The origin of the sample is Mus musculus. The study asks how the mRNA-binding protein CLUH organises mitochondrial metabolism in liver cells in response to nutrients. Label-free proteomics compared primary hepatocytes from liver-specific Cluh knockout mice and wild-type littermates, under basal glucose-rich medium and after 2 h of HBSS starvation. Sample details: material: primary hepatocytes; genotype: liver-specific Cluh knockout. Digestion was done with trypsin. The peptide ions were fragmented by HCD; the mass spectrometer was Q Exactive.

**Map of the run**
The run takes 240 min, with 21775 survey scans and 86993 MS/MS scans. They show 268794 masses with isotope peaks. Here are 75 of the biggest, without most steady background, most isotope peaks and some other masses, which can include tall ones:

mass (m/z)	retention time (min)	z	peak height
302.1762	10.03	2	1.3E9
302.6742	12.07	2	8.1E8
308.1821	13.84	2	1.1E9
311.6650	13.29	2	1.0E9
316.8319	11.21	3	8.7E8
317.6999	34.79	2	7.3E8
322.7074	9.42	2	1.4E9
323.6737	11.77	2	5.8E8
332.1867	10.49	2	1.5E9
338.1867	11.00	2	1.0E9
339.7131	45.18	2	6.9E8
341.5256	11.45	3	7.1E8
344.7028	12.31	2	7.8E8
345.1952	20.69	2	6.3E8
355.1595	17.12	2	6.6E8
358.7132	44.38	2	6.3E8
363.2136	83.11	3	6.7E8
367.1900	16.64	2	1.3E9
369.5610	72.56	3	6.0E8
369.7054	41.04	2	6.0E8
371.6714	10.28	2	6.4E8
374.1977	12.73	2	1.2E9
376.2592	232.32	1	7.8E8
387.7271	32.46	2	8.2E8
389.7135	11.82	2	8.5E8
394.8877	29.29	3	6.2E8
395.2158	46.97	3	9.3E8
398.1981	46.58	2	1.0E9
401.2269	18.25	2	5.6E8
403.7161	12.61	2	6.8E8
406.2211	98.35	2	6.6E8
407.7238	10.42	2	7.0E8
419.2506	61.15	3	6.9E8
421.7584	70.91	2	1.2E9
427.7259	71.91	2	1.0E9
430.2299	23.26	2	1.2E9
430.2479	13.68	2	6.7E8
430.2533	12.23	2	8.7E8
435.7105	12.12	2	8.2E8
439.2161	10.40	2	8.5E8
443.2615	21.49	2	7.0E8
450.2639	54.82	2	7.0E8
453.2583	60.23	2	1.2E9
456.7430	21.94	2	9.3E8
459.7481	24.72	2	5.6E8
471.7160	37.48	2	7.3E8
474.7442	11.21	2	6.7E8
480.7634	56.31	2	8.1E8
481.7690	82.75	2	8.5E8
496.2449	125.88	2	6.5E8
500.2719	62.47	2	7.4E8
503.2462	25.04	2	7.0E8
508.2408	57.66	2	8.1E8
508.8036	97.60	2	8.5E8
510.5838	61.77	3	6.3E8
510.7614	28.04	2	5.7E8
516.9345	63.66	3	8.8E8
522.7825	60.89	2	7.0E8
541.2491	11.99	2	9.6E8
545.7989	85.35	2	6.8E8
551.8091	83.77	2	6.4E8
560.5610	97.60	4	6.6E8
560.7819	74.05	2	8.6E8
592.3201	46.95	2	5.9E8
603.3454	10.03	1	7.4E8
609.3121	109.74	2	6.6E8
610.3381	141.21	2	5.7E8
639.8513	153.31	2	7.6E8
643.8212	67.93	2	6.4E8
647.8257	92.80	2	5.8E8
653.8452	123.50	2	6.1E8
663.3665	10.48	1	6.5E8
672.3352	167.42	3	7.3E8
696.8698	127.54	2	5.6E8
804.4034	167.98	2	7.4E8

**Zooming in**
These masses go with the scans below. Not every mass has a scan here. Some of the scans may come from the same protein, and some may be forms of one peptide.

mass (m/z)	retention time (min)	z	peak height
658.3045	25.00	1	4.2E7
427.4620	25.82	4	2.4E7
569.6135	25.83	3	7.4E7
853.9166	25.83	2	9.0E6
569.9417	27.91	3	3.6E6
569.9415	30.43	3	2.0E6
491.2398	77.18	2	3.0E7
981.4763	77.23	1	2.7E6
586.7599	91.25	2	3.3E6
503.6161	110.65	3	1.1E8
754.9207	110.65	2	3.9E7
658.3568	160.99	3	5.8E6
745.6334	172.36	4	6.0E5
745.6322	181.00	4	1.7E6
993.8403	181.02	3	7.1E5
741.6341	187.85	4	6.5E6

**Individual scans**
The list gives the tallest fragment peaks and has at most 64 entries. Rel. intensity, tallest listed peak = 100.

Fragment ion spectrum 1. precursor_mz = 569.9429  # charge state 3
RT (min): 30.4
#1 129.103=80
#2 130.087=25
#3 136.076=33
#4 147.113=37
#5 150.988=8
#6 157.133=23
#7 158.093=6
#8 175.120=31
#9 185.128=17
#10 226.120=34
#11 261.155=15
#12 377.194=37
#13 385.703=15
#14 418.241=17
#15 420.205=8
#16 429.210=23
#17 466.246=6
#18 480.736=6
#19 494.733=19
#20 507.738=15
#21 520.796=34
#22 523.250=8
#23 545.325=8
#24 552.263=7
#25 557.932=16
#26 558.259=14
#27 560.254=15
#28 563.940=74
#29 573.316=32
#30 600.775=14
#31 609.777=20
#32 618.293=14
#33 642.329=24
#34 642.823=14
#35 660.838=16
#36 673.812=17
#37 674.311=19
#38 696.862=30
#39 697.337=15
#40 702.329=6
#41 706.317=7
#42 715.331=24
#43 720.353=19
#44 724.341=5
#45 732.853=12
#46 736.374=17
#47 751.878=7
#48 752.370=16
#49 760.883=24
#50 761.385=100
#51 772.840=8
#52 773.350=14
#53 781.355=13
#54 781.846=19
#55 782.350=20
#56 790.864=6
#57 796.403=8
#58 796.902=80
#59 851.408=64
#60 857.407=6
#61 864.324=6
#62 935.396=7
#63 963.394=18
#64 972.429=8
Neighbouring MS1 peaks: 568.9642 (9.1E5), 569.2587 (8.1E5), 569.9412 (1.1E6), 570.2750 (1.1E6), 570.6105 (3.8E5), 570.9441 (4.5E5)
Matches: {"RGYPVYN(deam)HTEQTNK": "99%"}
Protein: Glycine N-acyltransferase-like protein (Gm4952, Q5FW57)
Labelled peaks: 129.103: y1-H2O, 130.087: y1-NH3, 136.076: immonium Y, 147.113: y1, 261.155: y2, 377.194: b3, 420.205: y7-H2O^2, 429.210: y7^2, 494.733: b8^2, 563.940: precursor-H2O^3, 573.316: b5, 600.775: b10-H2O^2, 609.777: b10^2, 673.812: b11^2, 674.311: b11^2 isotope, 715.331: b12-H2O^2, 720.353: y6, 724.341: b12^2, 736.374: b6, 772.840: b13-NH3^2, 781.355: b13^2, 851.408: b7, 857.407: y7, 972.429: y8

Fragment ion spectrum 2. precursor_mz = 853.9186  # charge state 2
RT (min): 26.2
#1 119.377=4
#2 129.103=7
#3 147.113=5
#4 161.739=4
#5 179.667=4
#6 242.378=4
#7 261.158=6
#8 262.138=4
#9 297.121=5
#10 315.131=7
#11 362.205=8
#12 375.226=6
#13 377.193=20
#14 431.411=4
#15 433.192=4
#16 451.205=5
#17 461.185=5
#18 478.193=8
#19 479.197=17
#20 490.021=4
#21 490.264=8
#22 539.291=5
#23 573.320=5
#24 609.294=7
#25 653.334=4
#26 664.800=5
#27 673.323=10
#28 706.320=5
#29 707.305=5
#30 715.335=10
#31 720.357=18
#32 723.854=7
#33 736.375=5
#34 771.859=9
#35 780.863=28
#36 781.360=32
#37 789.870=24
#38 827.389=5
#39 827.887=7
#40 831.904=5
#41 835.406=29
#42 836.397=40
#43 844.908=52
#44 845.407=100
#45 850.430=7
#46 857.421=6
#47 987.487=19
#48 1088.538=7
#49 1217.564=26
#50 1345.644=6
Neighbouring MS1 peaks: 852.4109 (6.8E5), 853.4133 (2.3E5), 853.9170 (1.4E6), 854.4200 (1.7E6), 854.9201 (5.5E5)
Relative to scan 1, the neutral mass is about 0.98 Da lighter. Shared peaks include scan 1's b3, b5, b6, y1, y2, y6 and y7. Moved by the same mass, divided by the ion's charge: scan 1's b7 to 850.430, b10^2 to 609.294, b11^2 to 673.323, b12^2 to 723.854, b13^2 to 780.863.
Matches: {"RGYPVYNHTEQTNK": "99%"}
Protein: Glycine N-acyltransferase-like protein (Gm4952, Q5FW57)
Labelled peaks: 129.103: y1-H2O, 147.113: y1, 261.158: y2, 362.205: y3, 377.193: b3, 490.264: y4, 573.320: b5, 609.294: b10^2, 664.800: b11-NH3^2, 673.323: b11^2, 715.335: b12-NH3^2, 720.357: y6, 723.854: b12^2, 736.375: b6, 771.859: b13-H2O^2, 780.863: b13^2, 781.360: b13^2 isotope, 844.908: precursor-H2O^2, 845.407: precursor-NH3^2, 850.430: b7, 857.421: y7, 987.487: b8, 1088.538: b9, 1217.564: b10, 1345.644: b11

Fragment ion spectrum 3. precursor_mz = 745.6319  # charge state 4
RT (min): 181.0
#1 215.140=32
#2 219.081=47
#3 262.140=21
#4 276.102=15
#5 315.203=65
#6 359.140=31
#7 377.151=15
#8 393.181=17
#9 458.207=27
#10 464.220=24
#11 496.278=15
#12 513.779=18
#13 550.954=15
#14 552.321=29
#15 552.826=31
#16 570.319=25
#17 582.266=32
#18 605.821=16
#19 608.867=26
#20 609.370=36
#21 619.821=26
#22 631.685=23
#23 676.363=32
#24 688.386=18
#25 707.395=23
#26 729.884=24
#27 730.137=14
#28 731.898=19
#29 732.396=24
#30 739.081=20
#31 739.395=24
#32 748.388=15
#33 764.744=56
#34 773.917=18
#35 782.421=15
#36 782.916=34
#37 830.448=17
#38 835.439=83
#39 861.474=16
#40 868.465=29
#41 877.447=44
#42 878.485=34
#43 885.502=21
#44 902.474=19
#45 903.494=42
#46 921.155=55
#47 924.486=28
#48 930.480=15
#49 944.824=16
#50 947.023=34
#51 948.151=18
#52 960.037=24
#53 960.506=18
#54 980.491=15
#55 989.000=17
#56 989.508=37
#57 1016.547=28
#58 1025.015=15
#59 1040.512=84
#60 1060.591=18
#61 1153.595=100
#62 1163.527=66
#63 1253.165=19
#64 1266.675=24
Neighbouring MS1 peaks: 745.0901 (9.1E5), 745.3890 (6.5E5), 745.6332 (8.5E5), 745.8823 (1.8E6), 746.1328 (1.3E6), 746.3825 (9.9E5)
Matches: {"M(ox)AGTVPDYRAQGLISHIIYAQTLAMDK": "99%"}
Protein: Glycine N-acyltransferase-like protein (Gm4952, Q5FW57)
Labelled peaks: 219.081: b2, 262.140: y2, 276.102: b3, 359.140: b4-H2O, 377.151: b4, 393.181: y3, 458.207: b5-H2O, 464.220: y4, 764.744: y20^3, 835.439: y22^3, 868.465: y23^3, 877.447: y8, 878.485: y16-H2O^2, 921.155: y25^3, 944.824: y26^3, 1040.512: y9, 1153.595: y10, 1266.675: y11

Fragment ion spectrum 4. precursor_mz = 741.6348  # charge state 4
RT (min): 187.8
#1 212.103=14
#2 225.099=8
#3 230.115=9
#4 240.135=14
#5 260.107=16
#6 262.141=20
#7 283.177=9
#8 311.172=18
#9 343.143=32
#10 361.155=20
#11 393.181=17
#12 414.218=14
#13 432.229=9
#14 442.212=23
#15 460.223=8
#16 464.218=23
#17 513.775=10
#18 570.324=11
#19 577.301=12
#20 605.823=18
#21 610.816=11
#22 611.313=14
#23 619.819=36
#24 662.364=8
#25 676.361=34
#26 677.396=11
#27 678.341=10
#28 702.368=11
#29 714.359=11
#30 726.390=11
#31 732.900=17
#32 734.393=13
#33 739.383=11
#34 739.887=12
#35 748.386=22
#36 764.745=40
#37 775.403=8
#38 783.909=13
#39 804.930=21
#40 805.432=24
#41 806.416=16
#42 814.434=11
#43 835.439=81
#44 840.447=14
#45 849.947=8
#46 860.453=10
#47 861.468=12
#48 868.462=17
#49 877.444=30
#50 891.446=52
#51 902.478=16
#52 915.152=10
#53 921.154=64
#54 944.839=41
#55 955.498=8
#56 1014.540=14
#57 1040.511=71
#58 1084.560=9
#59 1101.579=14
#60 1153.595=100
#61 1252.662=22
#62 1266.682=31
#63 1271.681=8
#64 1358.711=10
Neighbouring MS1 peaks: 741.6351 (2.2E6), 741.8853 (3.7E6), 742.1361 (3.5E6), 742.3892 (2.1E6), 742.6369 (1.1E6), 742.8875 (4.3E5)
Compared with scan 3, this peptide measures about 15.99 Da lighter. Recurring here: scan 3's y9, y10, y11, y20^3, y22^3, y23^3, y25^3 and y26^3. Shifted by that mass: that scan's b3 to 260.107, b4 to 361.155.
Matches: {"MAGTVPDYRAQGLISHIIYAQTLAMDK": "99%"}
Protein: Glycine N-acyltransferase-like protein (Gm4952, Q5FW57)
Labelled peaks: 212.103: int. QT-H2O, 225.099: int. SH, 230.115: int. QT, 260.107: b3, 262.141: y2, 343.143: b4-H2O, 361.155: b4, 393.181: y3, 432.229: a5, 442.212: b5-H2O, 460.223: b5, 464.218: y4, 577.301: y5, 702.368: y12^2, 764.745: y20^3, 806.416: y7, 835.439: y22^3, 868.462: y23^3, 877.444: y8, 921.154: y25^3, 944.839: y26^3, 1040.511: y9, 1153.595: y10, 1252.662: y22^2, 1266.682: y11

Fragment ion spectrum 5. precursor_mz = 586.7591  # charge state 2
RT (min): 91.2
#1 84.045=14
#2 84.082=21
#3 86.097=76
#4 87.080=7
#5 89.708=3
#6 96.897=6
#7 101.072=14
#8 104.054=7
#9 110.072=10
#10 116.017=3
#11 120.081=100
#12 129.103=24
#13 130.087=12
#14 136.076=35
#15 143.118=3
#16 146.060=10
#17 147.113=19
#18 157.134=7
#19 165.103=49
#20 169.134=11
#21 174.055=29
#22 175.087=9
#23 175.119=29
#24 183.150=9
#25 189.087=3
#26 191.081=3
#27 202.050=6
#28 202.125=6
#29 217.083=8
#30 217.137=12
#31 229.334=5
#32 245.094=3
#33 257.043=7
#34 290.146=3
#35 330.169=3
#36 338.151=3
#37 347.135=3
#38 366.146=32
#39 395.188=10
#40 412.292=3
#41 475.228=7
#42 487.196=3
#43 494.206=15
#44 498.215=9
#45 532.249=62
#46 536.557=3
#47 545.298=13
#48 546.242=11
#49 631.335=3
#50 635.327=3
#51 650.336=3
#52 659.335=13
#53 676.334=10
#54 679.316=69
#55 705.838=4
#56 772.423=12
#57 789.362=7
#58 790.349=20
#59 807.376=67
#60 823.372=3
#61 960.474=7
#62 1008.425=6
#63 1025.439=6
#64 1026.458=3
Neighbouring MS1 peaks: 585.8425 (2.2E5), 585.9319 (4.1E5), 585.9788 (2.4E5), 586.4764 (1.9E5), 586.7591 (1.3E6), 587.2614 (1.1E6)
Matches: {"FW(diox)QFGGNER": "90%"}
Protein: Glycine N-acyltransferase-like protein (Gm4952, Q5FW57)
Labelled peaks: 84.045: immonium E-H2O, 101.072: immonium Q, 120.081: immonium F, 175.119: y1, 338.151: a2, 347.135: int. W(diox)Q, 366.146: b2, 395.188: y7-H2O^2, 475.228: y4, 494.206: b3, 532.249: y5, 679.316: y6, 789.362: y7-H2O, 790.349: y7-NH3, 807.376: y7, 1008.425: y8-NH3, 1025.439: y8

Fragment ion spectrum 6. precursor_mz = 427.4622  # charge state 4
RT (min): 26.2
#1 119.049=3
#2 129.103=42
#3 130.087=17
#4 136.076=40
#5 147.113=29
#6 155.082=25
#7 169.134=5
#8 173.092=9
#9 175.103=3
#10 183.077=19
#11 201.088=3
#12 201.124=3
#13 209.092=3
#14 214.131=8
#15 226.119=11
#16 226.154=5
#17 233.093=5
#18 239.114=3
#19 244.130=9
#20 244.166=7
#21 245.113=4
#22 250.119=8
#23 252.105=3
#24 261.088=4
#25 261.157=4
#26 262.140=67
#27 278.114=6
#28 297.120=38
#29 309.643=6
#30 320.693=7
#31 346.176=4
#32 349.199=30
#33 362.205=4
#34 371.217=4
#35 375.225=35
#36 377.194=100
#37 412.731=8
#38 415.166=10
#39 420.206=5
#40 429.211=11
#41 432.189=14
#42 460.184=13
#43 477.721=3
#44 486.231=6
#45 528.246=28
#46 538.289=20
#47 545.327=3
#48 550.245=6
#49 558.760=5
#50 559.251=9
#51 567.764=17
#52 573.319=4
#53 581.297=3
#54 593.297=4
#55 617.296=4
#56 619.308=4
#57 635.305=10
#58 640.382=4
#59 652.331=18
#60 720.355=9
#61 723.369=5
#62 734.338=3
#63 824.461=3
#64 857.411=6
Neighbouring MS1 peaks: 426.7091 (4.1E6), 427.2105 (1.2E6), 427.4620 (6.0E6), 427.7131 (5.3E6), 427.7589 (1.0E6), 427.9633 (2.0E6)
Same neutral mass as scan 2, at another charge and at about the same time. Recurring here: scan 2's b3, b5, y1, y2, y3, y6 and y7.
Matches: {"RGYPVYNHTEQTNK": "99%"}
Protein: Glycine N-acyltransferase-like protein (Gm4952, Q5FW57)
Labelled peaks: 129.103: y1-H2O, 130.087: y1-NH3, 136.076: immonium Y, 147.113: y1, 173.092: y3-NH3^2, 214.131: b2, 239.114: int. HT, 244.130: y2-NH3, 250.119: int. YN-CO, 261.157: y2, 278.114: int. YN, 349.199: a3, 362.205: y3, 377.194: b3, 420.206: y7-H2O^2, 429.211: y7^2, 477.721: y8-NH3^2, 486.231: y8^2, 558.760: y9-H2O^2, 559.251: y9-NH3^2, 567.764: y9^2, 573.319: b5, 617.296: y10^2, 619.308: y5, 720.355: y6, 857.411: y7

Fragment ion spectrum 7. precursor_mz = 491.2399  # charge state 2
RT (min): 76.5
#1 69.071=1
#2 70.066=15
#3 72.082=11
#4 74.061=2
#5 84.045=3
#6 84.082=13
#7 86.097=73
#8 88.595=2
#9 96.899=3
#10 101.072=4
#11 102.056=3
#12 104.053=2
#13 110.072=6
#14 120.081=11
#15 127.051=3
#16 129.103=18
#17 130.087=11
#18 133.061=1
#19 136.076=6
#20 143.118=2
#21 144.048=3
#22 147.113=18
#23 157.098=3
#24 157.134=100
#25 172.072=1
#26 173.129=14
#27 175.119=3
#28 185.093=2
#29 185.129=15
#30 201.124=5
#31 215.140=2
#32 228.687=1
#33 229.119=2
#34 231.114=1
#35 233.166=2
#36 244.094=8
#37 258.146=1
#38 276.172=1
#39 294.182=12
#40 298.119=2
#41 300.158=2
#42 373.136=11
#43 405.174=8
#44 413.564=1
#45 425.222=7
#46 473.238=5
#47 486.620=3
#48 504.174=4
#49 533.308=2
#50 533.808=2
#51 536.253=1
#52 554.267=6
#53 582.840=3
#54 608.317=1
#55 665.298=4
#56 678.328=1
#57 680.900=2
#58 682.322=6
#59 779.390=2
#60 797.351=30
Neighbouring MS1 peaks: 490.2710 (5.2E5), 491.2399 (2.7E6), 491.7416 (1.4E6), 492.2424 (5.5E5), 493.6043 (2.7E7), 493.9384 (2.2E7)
Matches: {"AIDQEMFK": "99%"}
Protein: Glycine N-acyltransferase-like protein (Gm4952, Q5FW57)
Labelled peaks: 84.045: immonium E-H2O, 84.082: immonium K-NH3, 86.097: immonium L/I, 101.072: immonium Q, 102.056: immonium E, 104.053: immonium M, 120.081: immonium F, 129.103: y1-H2O, 130.087: y1-NH3, 147.113: y1, 157.134: a2, 185.129: b2, 201.124: int. ID-CO, 229.119: int. ID, 244.094: int. DQ, 276.172: y2-H2O, 294.182: y2, 300.158: b3, 373.136: int. DQE, 425.222: y3, 504.174: int. DQEM, 536.253: y4-H2O, 554.267: y4, 665.298: y5-NH3, 682.322: y5, 797.351: y6

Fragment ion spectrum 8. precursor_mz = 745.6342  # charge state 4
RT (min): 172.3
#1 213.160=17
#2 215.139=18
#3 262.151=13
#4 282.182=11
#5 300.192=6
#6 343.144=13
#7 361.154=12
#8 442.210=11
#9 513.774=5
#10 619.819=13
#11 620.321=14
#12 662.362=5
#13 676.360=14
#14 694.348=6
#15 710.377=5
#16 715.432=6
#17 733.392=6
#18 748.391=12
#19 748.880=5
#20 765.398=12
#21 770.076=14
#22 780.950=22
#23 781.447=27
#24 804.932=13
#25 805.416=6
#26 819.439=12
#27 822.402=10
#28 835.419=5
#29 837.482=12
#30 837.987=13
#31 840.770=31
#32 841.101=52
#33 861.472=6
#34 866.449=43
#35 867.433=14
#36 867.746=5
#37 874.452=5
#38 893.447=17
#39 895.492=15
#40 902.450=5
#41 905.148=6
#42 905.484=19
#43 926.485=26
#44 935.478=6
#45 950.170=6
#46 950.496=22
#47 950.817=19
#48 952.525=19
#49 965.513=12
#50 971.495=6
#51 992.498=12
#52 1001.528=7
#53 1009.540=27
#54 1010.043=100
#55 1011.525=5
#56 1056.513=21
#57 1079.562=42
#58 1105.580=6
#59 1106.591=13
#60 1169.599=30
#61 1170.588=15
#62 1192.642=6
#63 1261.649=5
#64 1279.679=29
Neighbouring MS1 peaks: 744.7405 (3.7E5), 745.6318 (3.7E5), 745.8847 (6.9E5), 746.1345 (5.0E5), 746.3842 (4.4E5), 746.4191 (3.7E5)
Relative to scan 4, this peptide measures about 16.00 Da heavier. Shared peaks include that scan's b4. Moved by the same mass, divided by the ion's charge: that scan's y7 to 822.402, y8 to 893.447, y9 to 1056.513, y10 to 1169.599, y12^2 to 710.377.
Matches: {"MAGTVPDYRAQGLISHIIYAQTLAM(ox)DK": "90%"}
Protein: Glycine N-acyltransferase-like protein (Gm4952, Q5FW57)
Labelled peaks: 343.144: b4-H2O, 361.154: b4, 442.210: b5-H2O, 694.348: y6, 710.377: y12^2, 770.076: y20^3, 822.402: y7, 840.770: y22^3, 841.101: y22^3 isotope, 893.447: y8, 895.492: y16^2, 926.485: y25^3, 950.170: y26^3, 950.496: y17-H2O^2, 1056.513: y9, 1079.562: b20^2, 1169.599: y10

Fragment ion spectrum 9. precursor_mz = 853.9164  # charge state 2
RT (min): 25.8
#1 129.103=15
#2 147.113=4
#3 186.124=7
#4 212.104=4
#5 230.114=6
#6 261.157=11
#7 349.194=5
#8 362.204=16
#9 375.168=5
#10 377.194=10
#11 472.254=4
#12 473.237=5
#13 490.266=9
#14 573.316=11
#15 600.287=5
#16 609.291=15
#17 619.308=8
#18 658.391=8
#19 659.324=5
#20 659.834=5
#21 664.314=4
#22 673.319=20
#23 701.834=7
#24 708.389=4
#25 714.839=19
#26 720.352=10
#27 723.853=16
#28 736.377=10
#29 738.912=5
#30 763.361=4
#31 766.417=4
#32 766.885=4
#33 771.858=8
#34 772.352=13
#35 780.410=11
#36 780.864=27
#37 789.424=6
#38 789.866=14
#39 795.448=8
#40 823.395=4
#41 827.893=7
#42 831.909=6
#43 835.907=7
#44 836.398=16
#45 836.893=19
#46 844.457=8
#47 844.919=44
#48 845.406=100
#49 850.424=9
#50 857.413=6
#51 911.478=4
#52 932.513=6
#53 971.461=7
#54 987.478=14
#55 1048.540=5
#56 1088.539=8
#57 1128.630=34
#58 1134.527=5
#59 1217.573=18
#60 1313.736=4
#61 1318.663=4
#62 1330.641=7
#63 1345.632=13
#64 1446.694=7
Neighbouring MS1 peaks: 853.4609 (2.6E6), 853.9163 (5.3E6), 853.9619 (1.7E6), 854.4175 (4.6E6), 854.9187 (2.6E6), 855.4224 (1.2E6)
Same neutral mass as scan 6, in a different charge state and at about the same time. Shared peaks include that scan's b3, b5, y1, y2, y3, y5, y6 and y7.
Matches: {"RGYPVYNHTEQTNK": "99%"}
Protein: Glycine N-acyltransferase-like protein (Gm4952, Q5FW57)
Labelled peaks: 129.103: y1-H2O, 147.113: y1, 261.157: y2, 349.194: a3, 362.204: y3, 377.194: b3, 472.254: y4-H2O, 473.237: y4-NH3, 490.266: y4, 573.316: b5, 600.287: b10-H2O^2, 609.291: b10^2, 619.308: y5, 664.314: b11-H2O^2, 673.319: b11^2, 708.389: a6, 714.839: b12-H2O^2, 720.352: y6, 723.853: b12^2, 736.377: b6, 771.858: b13-H2O^2, 772.352: b13-NH3^2, 780.864: b13^2, 844.919: precursor-H2O^2, 845.406: precursor-NH3^2, 850.424: b7, 857.413: y7, 971.461: y8, 987.478: b8, 1088.539: b9, 1134.527: y9, 1217.573: b10, 1330.641: y11, 1345.632: b11, 1446.694: b12
Probable co-eluting peptide: GATYGKPVHHGVNQLK (2+, m/z 853.46): 230.114: b3, 658.391: y6, 795.448: y7, 911.478: b9, 932.513: y8, 1048.540: b10, 1128.630: y10, 1318.663: b13

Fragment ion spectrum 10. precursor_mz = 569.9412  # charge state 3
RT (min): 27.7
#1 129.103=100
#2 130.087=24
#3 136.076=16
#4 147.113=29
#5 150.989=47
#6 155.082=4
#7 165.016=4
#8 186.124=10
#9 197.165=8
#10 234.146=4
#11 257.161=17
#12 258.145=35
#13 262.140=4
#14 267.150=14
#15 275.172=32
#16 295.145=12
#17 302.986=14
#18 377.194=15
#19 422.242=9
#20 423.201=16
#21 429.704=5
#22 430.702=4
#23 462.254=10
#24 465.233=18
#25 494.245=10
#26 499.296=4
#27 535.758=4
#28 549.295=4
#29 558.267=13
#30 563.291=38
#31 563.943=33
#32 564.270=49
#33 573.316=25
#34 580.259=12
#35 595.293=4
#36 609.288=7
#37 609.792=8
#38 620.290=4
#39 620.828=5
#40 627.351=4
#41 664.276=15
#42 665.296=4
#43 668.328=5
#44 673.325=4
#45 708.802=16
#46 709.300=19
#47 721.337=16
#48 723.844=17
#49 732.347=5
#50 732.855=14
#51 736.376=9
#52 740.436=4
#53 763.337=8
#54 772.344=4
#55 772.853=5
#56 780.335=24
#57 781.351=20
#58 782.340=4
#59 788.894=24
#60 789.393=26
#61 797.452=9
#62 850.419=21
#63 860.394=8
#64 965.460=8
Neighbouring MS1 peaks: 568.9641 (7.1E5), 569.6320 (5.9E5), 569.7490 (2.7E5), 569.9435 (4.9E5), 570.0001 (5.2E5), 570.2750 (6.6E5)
Same precursor as scan 1, but 3 min earlier. A modification may sit on another residue here, which would move the fragments between the two sites. Recurring here: that scan's b3, b5, b6, b13^2 and y1.
Matches: {"RGYPVYNHTEQTN(deam)K": "99%"}
Protein: Glycine N-acyltransferase-like protein (Gm4952, Q5FW57)
Labelled peaks: 129.103: y1-H2O, 130.087: y1-NH3, 136.076: immonium Y, 147.113: y1, 262.140: y2, 377.194: b3, 429.704: y7^2, 494.245: b8^2, 535.758: b9-H2O^2, 563.943: precursor-H2O^3, 564.270: precursor-NH3^3, 573.316: b5, 609.288: b10^2, 609.792: b10^2 isotope, 620.290: y5, 673.325: b11^2, 721.337: y6, 723.844: b12^2, 736.376: b6, 772.344: b13-H2O^2, 781.351: b13^2, 850.419: b7

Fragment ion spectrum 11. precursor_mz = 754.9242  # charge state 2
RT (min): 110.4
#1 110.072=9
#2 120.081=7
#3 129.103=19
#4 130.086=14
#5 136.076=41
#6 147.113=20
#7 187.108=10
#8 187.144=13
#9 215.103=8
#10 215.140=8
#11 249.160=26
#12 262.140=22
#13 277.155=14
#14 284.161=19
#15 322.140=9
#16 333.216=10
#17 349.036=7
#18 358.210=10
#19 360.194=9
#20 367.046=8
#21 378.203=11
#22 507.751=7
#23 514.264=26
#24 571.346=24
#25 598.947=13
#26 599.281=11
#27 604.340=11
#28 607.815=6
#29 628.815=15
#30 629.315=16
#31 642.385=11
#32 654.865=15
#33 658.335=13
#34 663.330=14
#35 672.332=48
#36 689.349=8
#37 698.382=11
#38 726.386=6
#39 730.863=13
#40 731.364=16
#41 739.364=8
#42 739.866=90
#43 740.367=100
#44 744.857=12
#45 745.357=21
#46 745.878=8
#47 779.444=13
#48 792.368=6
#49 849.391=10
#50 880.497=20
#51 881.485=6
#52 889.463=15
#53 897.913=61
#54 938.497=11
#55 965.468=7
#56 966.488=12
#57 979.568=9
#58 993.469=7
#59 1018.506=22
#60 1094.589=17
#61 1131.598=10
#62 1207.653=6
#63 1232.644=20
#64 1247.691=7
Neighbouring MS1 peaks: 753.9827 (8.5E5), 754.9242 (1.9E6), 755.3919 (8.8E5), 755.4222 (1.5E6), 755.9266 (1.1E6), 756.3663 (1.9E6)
Matches: {"LSTLDVTHAPLVDK": "99%"}
Protein: Glycine N-acyltransferase-like protein (Gm4952, Q5FW57)
Labelled peaks: 110.072: immonium H, 129.103: y1-H2O, 130.086: y1-NH3, 147.113: y1, 262.140: y2, 284.161: b3-H2O, 571.346: y5, 604.340: y11^2, 642.385: y6, 654.865: y12^2, 698.382: y13^2, 779.444: y7, 880.497: y8, 938.497: b9, 979.568: y9, 1094.589: y10, 1247.691: b12

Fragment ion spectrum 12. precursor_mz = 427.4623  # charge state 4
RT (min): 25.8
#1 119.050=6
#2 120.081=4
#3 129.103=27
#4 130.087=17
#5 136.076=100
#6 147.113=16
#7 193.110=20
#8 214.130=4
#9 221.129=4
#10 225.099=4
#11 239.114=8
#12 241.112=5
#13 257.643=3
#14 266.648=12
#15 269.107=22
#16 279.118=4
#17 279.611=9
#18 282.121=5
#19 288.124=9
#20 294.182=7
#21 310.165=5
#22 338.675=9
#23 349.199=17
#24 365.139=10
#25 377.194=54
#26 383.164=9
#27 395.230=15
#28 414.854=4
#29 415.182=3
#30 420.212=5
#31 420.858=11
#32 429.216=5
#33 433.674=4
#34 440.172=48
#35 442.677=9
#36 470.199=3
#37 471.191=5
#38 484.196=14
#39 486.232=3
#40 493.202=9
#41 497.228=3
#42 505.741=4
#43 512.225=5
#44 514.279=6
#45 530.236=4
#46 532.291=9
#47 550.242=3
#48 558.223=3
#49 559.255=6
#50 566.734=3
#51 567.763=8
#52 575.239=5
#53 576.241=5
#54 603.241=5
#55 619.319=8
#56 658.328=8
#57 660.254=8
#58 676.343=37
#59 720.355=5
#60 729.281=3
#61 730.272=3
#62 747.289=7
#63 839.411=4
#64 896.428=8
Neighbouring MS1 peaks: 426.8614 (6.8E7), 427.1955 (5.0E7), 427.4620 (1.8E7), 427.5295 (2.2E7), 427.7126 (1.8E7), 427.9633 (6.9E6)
Same precursor as scan 6 and at about the same time. Shared peaks include that scan's b2, b3, y1, y6, y8^2 and y9^2.
Matches: {"RGYPVYNHTEQTNK": "99%"}
Protein: Glycine N-acyltransferase-like protein (Gm4952, Q5FW57)
Labelled peaks: 129.103: y1-H2O, 130.087: y1-NH3, 136.076: immonium Y, 147.113: y1, 214.130: b2, 349.199: a3, 377.194: b3, 486.232: y8^2, 559.255: y9-NH3^2, 567.763: y9^2, 720.355: y6
Probable co-eluting peptide: HMNGYGSHTFK (3+, m/z 426.86): 269.107: b2, 294.182: y2, 395.230: y3, 440.172: b4, 532.291: y4, 619.319: y5, 660.254: b6, 676.343: y6, 747.289: b7, 839.411: y7, 896.428: y8

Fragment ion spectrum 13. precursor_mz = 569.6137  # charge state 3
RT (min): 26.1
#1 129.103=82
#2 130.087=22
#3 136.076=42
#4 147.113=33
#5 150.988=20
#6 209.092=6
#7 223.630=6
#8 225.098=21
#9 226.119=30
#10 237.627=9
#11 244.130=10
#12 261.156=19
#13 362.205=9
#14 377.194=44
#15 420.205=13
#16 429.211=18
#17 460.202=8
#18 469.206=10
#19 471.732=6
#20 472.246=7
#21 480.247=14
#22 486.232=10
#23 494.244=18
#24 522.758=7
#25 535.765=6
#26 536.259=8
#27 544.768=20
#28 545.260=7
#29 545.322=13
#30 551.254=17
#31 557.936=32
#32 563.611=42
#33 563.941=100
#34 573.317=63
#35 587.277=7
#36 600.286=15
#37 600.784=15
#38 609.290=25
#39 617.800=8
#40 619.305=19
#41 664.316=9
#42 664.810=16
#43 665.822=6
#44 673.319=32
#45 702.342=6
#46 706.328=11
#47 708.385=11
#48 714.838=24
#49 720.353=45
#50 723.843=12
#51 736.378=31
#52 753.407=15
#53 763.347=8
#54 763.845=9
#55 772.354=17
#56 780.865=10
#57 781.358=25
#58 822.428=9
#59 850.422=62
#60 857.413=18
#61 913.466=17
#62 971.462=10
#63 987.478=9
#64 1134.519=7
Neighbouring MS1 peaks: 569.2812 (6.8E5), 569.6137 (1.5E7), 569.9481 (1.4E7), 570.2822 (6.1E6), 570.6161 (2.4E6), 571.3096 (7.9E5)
Same neutral mass as scan 6, at another charge and at about the same time. Shared peaks include that scan's y1, y2, y3, y5, y6, y7, y7^2 and y8^2.
Matches: {"RGYPVYNHTEQTNK": "99%"}
Protein: Glycine N-acyltransferase-like protein (Gm4952, Q5FW57)
Labelled peaks: 129.103: y1-H2O, 130.087: y1-NH3, 136.076: immonium Y, 147.113: y1, 237.627: b4^2, 244.130: y2-NH3, 261.156: y2, 362.205: y3, 377.194: b3, 420.205: y7-H2O^2, 429.211: y7^2, 460.202: int. TEQT, 486.232: y8^2, 494.244: b8^2, 535.765: b9-H2O^2, 536.259: b9-NH3^2, 544.768: b9^2, 545.322: a5, 563.611: precursor-H2O^3, 563.941: precursor-NH3^3, 573.317: b5, 600.286: b10-H2O^2, 600.784: b10-H2O^2 isotope, 609.290: b10^2, 619.305: y5, 664.316: b11-H2O^2, 664.810: b11-NH3^2, 665.822: y11^2, 673.319: b11^2, 702.342: y6-H2O, 708.385: a6, 714.838: b12-H2O^2, 720.353: y6, 723.843: b12^2, 736.378: b6, 772.354: b13-NH3^2, 780.865: b13^2, 822.428: a7, 850.422: b7, 857.413: y7, 971.462: y8, 987.478: b8, 1134.519: y9

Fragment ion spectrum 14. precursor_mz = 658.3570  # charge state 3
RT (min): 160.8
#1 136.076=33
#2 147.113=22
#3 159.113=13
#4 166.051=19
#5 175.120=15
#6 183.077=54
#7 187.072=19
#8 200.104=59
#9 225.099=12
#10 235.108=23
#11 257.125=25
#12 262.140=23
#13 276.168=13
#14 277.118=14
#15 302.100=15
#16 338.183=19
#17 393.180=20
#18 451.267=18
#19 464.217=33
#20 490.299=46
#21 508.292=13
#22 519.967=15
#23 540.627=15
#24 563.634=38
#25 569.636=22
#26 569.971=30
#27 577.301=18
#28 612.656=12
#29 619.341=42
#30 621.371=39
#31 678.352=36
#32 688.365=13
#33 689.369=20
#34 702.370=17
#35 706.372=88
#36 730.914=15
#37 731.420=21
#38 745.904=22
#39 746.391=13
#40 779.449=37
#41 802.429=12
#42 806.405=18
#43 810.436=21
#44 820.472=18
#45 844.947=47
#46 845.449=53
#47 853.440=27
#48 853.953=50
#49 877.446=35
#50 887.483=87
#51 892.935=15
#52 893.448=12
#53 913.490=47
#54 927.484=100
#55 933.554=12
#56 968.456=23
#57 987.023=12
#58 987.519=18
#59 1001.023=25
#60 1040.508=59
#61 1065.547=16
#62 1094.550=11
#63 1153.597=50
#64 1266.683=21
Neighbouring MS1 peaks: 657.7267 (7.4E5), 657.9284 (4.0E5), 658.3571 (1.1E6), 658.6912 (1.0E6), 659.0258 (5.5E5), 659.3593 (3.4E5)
Compared with scan 4, this peptide measures about 990.46 Da lighter. Recurring here: that scan's y4, y5, y7, y8, y9, y10, y11 and y12^2.
Matches: {"AQGLISHIIYAQTLAMDK": "99%"}
Protein: Glycine N-acyltransferase-like protein (Gm4952, Q5FW57)
Labelled peaks: 136.076: immonium Y, 147.113: y1, 183.077: b2-NH3, 200.104: b2, 257.125: b3, 262.140: y2, 338.183: int. ISH, 393.180: y3, 451.267: int. LISH, 464.217: y4, 577.301: y5, 678.352: y6, 689.369: b7-H2O, 702.370: y12^2, 802.429: y14^2, 806.405: y7, 820.472: b8, 877.446: y8, 887.483: y16^2, 933.554: b9, 1040.508: y9, 1153.597: y10, 1266.683: y11

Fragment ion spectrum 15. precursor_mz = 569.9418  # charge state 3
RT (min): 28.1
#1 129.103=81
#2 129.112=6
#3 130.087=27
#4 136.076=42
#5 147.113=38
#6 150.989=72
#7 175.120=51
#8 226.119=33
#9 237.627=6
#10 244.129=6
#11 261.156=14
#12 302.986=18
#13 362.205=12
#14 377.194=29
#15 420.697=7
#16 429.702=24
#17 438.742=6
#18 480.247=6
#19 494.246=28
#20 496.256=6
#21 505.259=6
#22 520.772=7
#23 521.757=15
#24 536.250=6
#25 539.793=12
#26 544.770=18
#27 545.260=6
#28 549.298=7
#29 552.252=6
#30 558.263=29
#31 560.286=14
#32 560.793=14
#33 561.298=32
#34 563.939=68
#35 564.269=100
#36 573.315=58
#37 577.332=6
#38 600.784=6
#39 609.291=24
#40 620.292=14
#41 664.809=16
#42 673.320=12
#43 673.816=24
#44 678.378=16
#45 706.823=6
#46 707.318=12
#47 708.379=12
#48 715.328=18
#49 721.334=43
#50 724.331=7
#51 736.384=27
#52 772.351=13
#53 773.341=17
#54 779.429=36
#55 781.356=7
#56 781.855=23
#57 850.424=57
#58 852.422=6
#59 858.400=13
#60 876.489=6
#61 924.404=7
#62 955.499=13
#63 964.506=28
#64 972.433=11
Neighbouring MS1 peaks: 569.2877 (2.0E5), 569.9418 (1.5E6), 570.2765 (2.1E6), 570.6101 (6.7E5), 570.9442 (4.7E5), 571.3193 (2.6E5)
The same precursor as scan 10 and at about the same time. A modification may sit on another residue here, which would move the fragments between the two sites. The peaks in common include that scan's b7, b8^2, b10^2, b13^2, y1, y5, y6 and y7^2.
Matches: {"RGYPVYNHTEQ(deam)TNK": "98%"}
Protein: Glycine N-acyltransferase-like protein (Gm4952, Q5FW57)
Labelled peaks: 129.103: y1-H2O, 129.112: a1, 130.087: y1-NH3, 136.076: immonium Y, 147.113: y1, 237.627: b4^2, 244.129: y2-NH3, 261.156: y2, 362.205: y3, 377.194: b3, 420.697: y7-H2O^2, 429.702: y7^2, 494.246: b8^2, 536.250: b9-NH3^2, 544.770: b9^2, 563.939: precursor-H2O^3, 564.269: precursor-NH3^3, 573.315: b5, 600.784: b10-NH3^2, 609.291: b10^2, 620.292: y5, 664.809: b11-H2O^2, 673.816: b11^2, 715.328: b12-H2O^2, 721.334: y6, 724.331: b12^2, 736.384: b6, 772.351: b13-H2O^2, 781.356: b13^2, 850.424: b7, 858.400: y7, 972.433: y8

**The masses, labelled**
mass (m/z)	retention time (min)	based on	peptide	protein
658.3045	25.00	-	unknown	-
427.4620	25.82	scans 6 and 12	RGYPVYNHTEQTNK	Gm4952
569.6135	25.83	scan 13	RGYPVYNHTEQTNK	Gm4952
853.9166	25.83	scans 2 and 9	RGYPVYNHTEQTNK	Gm4952
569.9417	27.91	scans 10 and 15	RGYPVYNHTEQTN(deam)K	Gm4952
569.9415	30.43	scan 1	RGYPVYN(deam)HTEQTNK	Gm4952
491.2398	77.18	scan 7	AIDQEMFK	Gm4952
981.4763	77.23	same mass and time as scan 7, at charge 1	AIDQEMFK	Gm4952
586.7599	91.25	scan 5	FW(diox)QFGGNER	Gm4952
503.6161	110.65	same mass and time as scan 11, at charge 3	LSTLDVTHAPLVDK	Gm4952
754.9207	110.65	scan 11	LSTLDVTHAPLVDK	Gm4952
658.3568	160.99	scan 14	AQGLISHIIYAQTLAMDK	Gm4952
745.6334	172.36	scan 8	MAGTVPDYRAQGLISHIIYAQTLAM(ox)DK	Gm4952
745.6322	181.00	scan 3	M(ox)AGTVPDYRAQGLISHIIYAQTLAMDK	Gm4952
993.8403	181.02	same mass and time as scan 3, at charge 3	M(ox)AGTVPDYRAQGLISHIIYAQTLAMDK	Gm4952
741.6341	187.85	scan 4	MAGTVPDYRAQGLISHIIYAQTLAMDK	Gm4952

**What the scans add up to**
- Scans 1, 2, 3, 4, 5, 6, 7, 8, 9, 10, 11, 12, 13, 14 and 15: 6 peptides of Glycine N-acyltransferase-like protein (Gm4952, Q5FW57). These scans cover residues 162-192 and 230-270 of its 296 residues.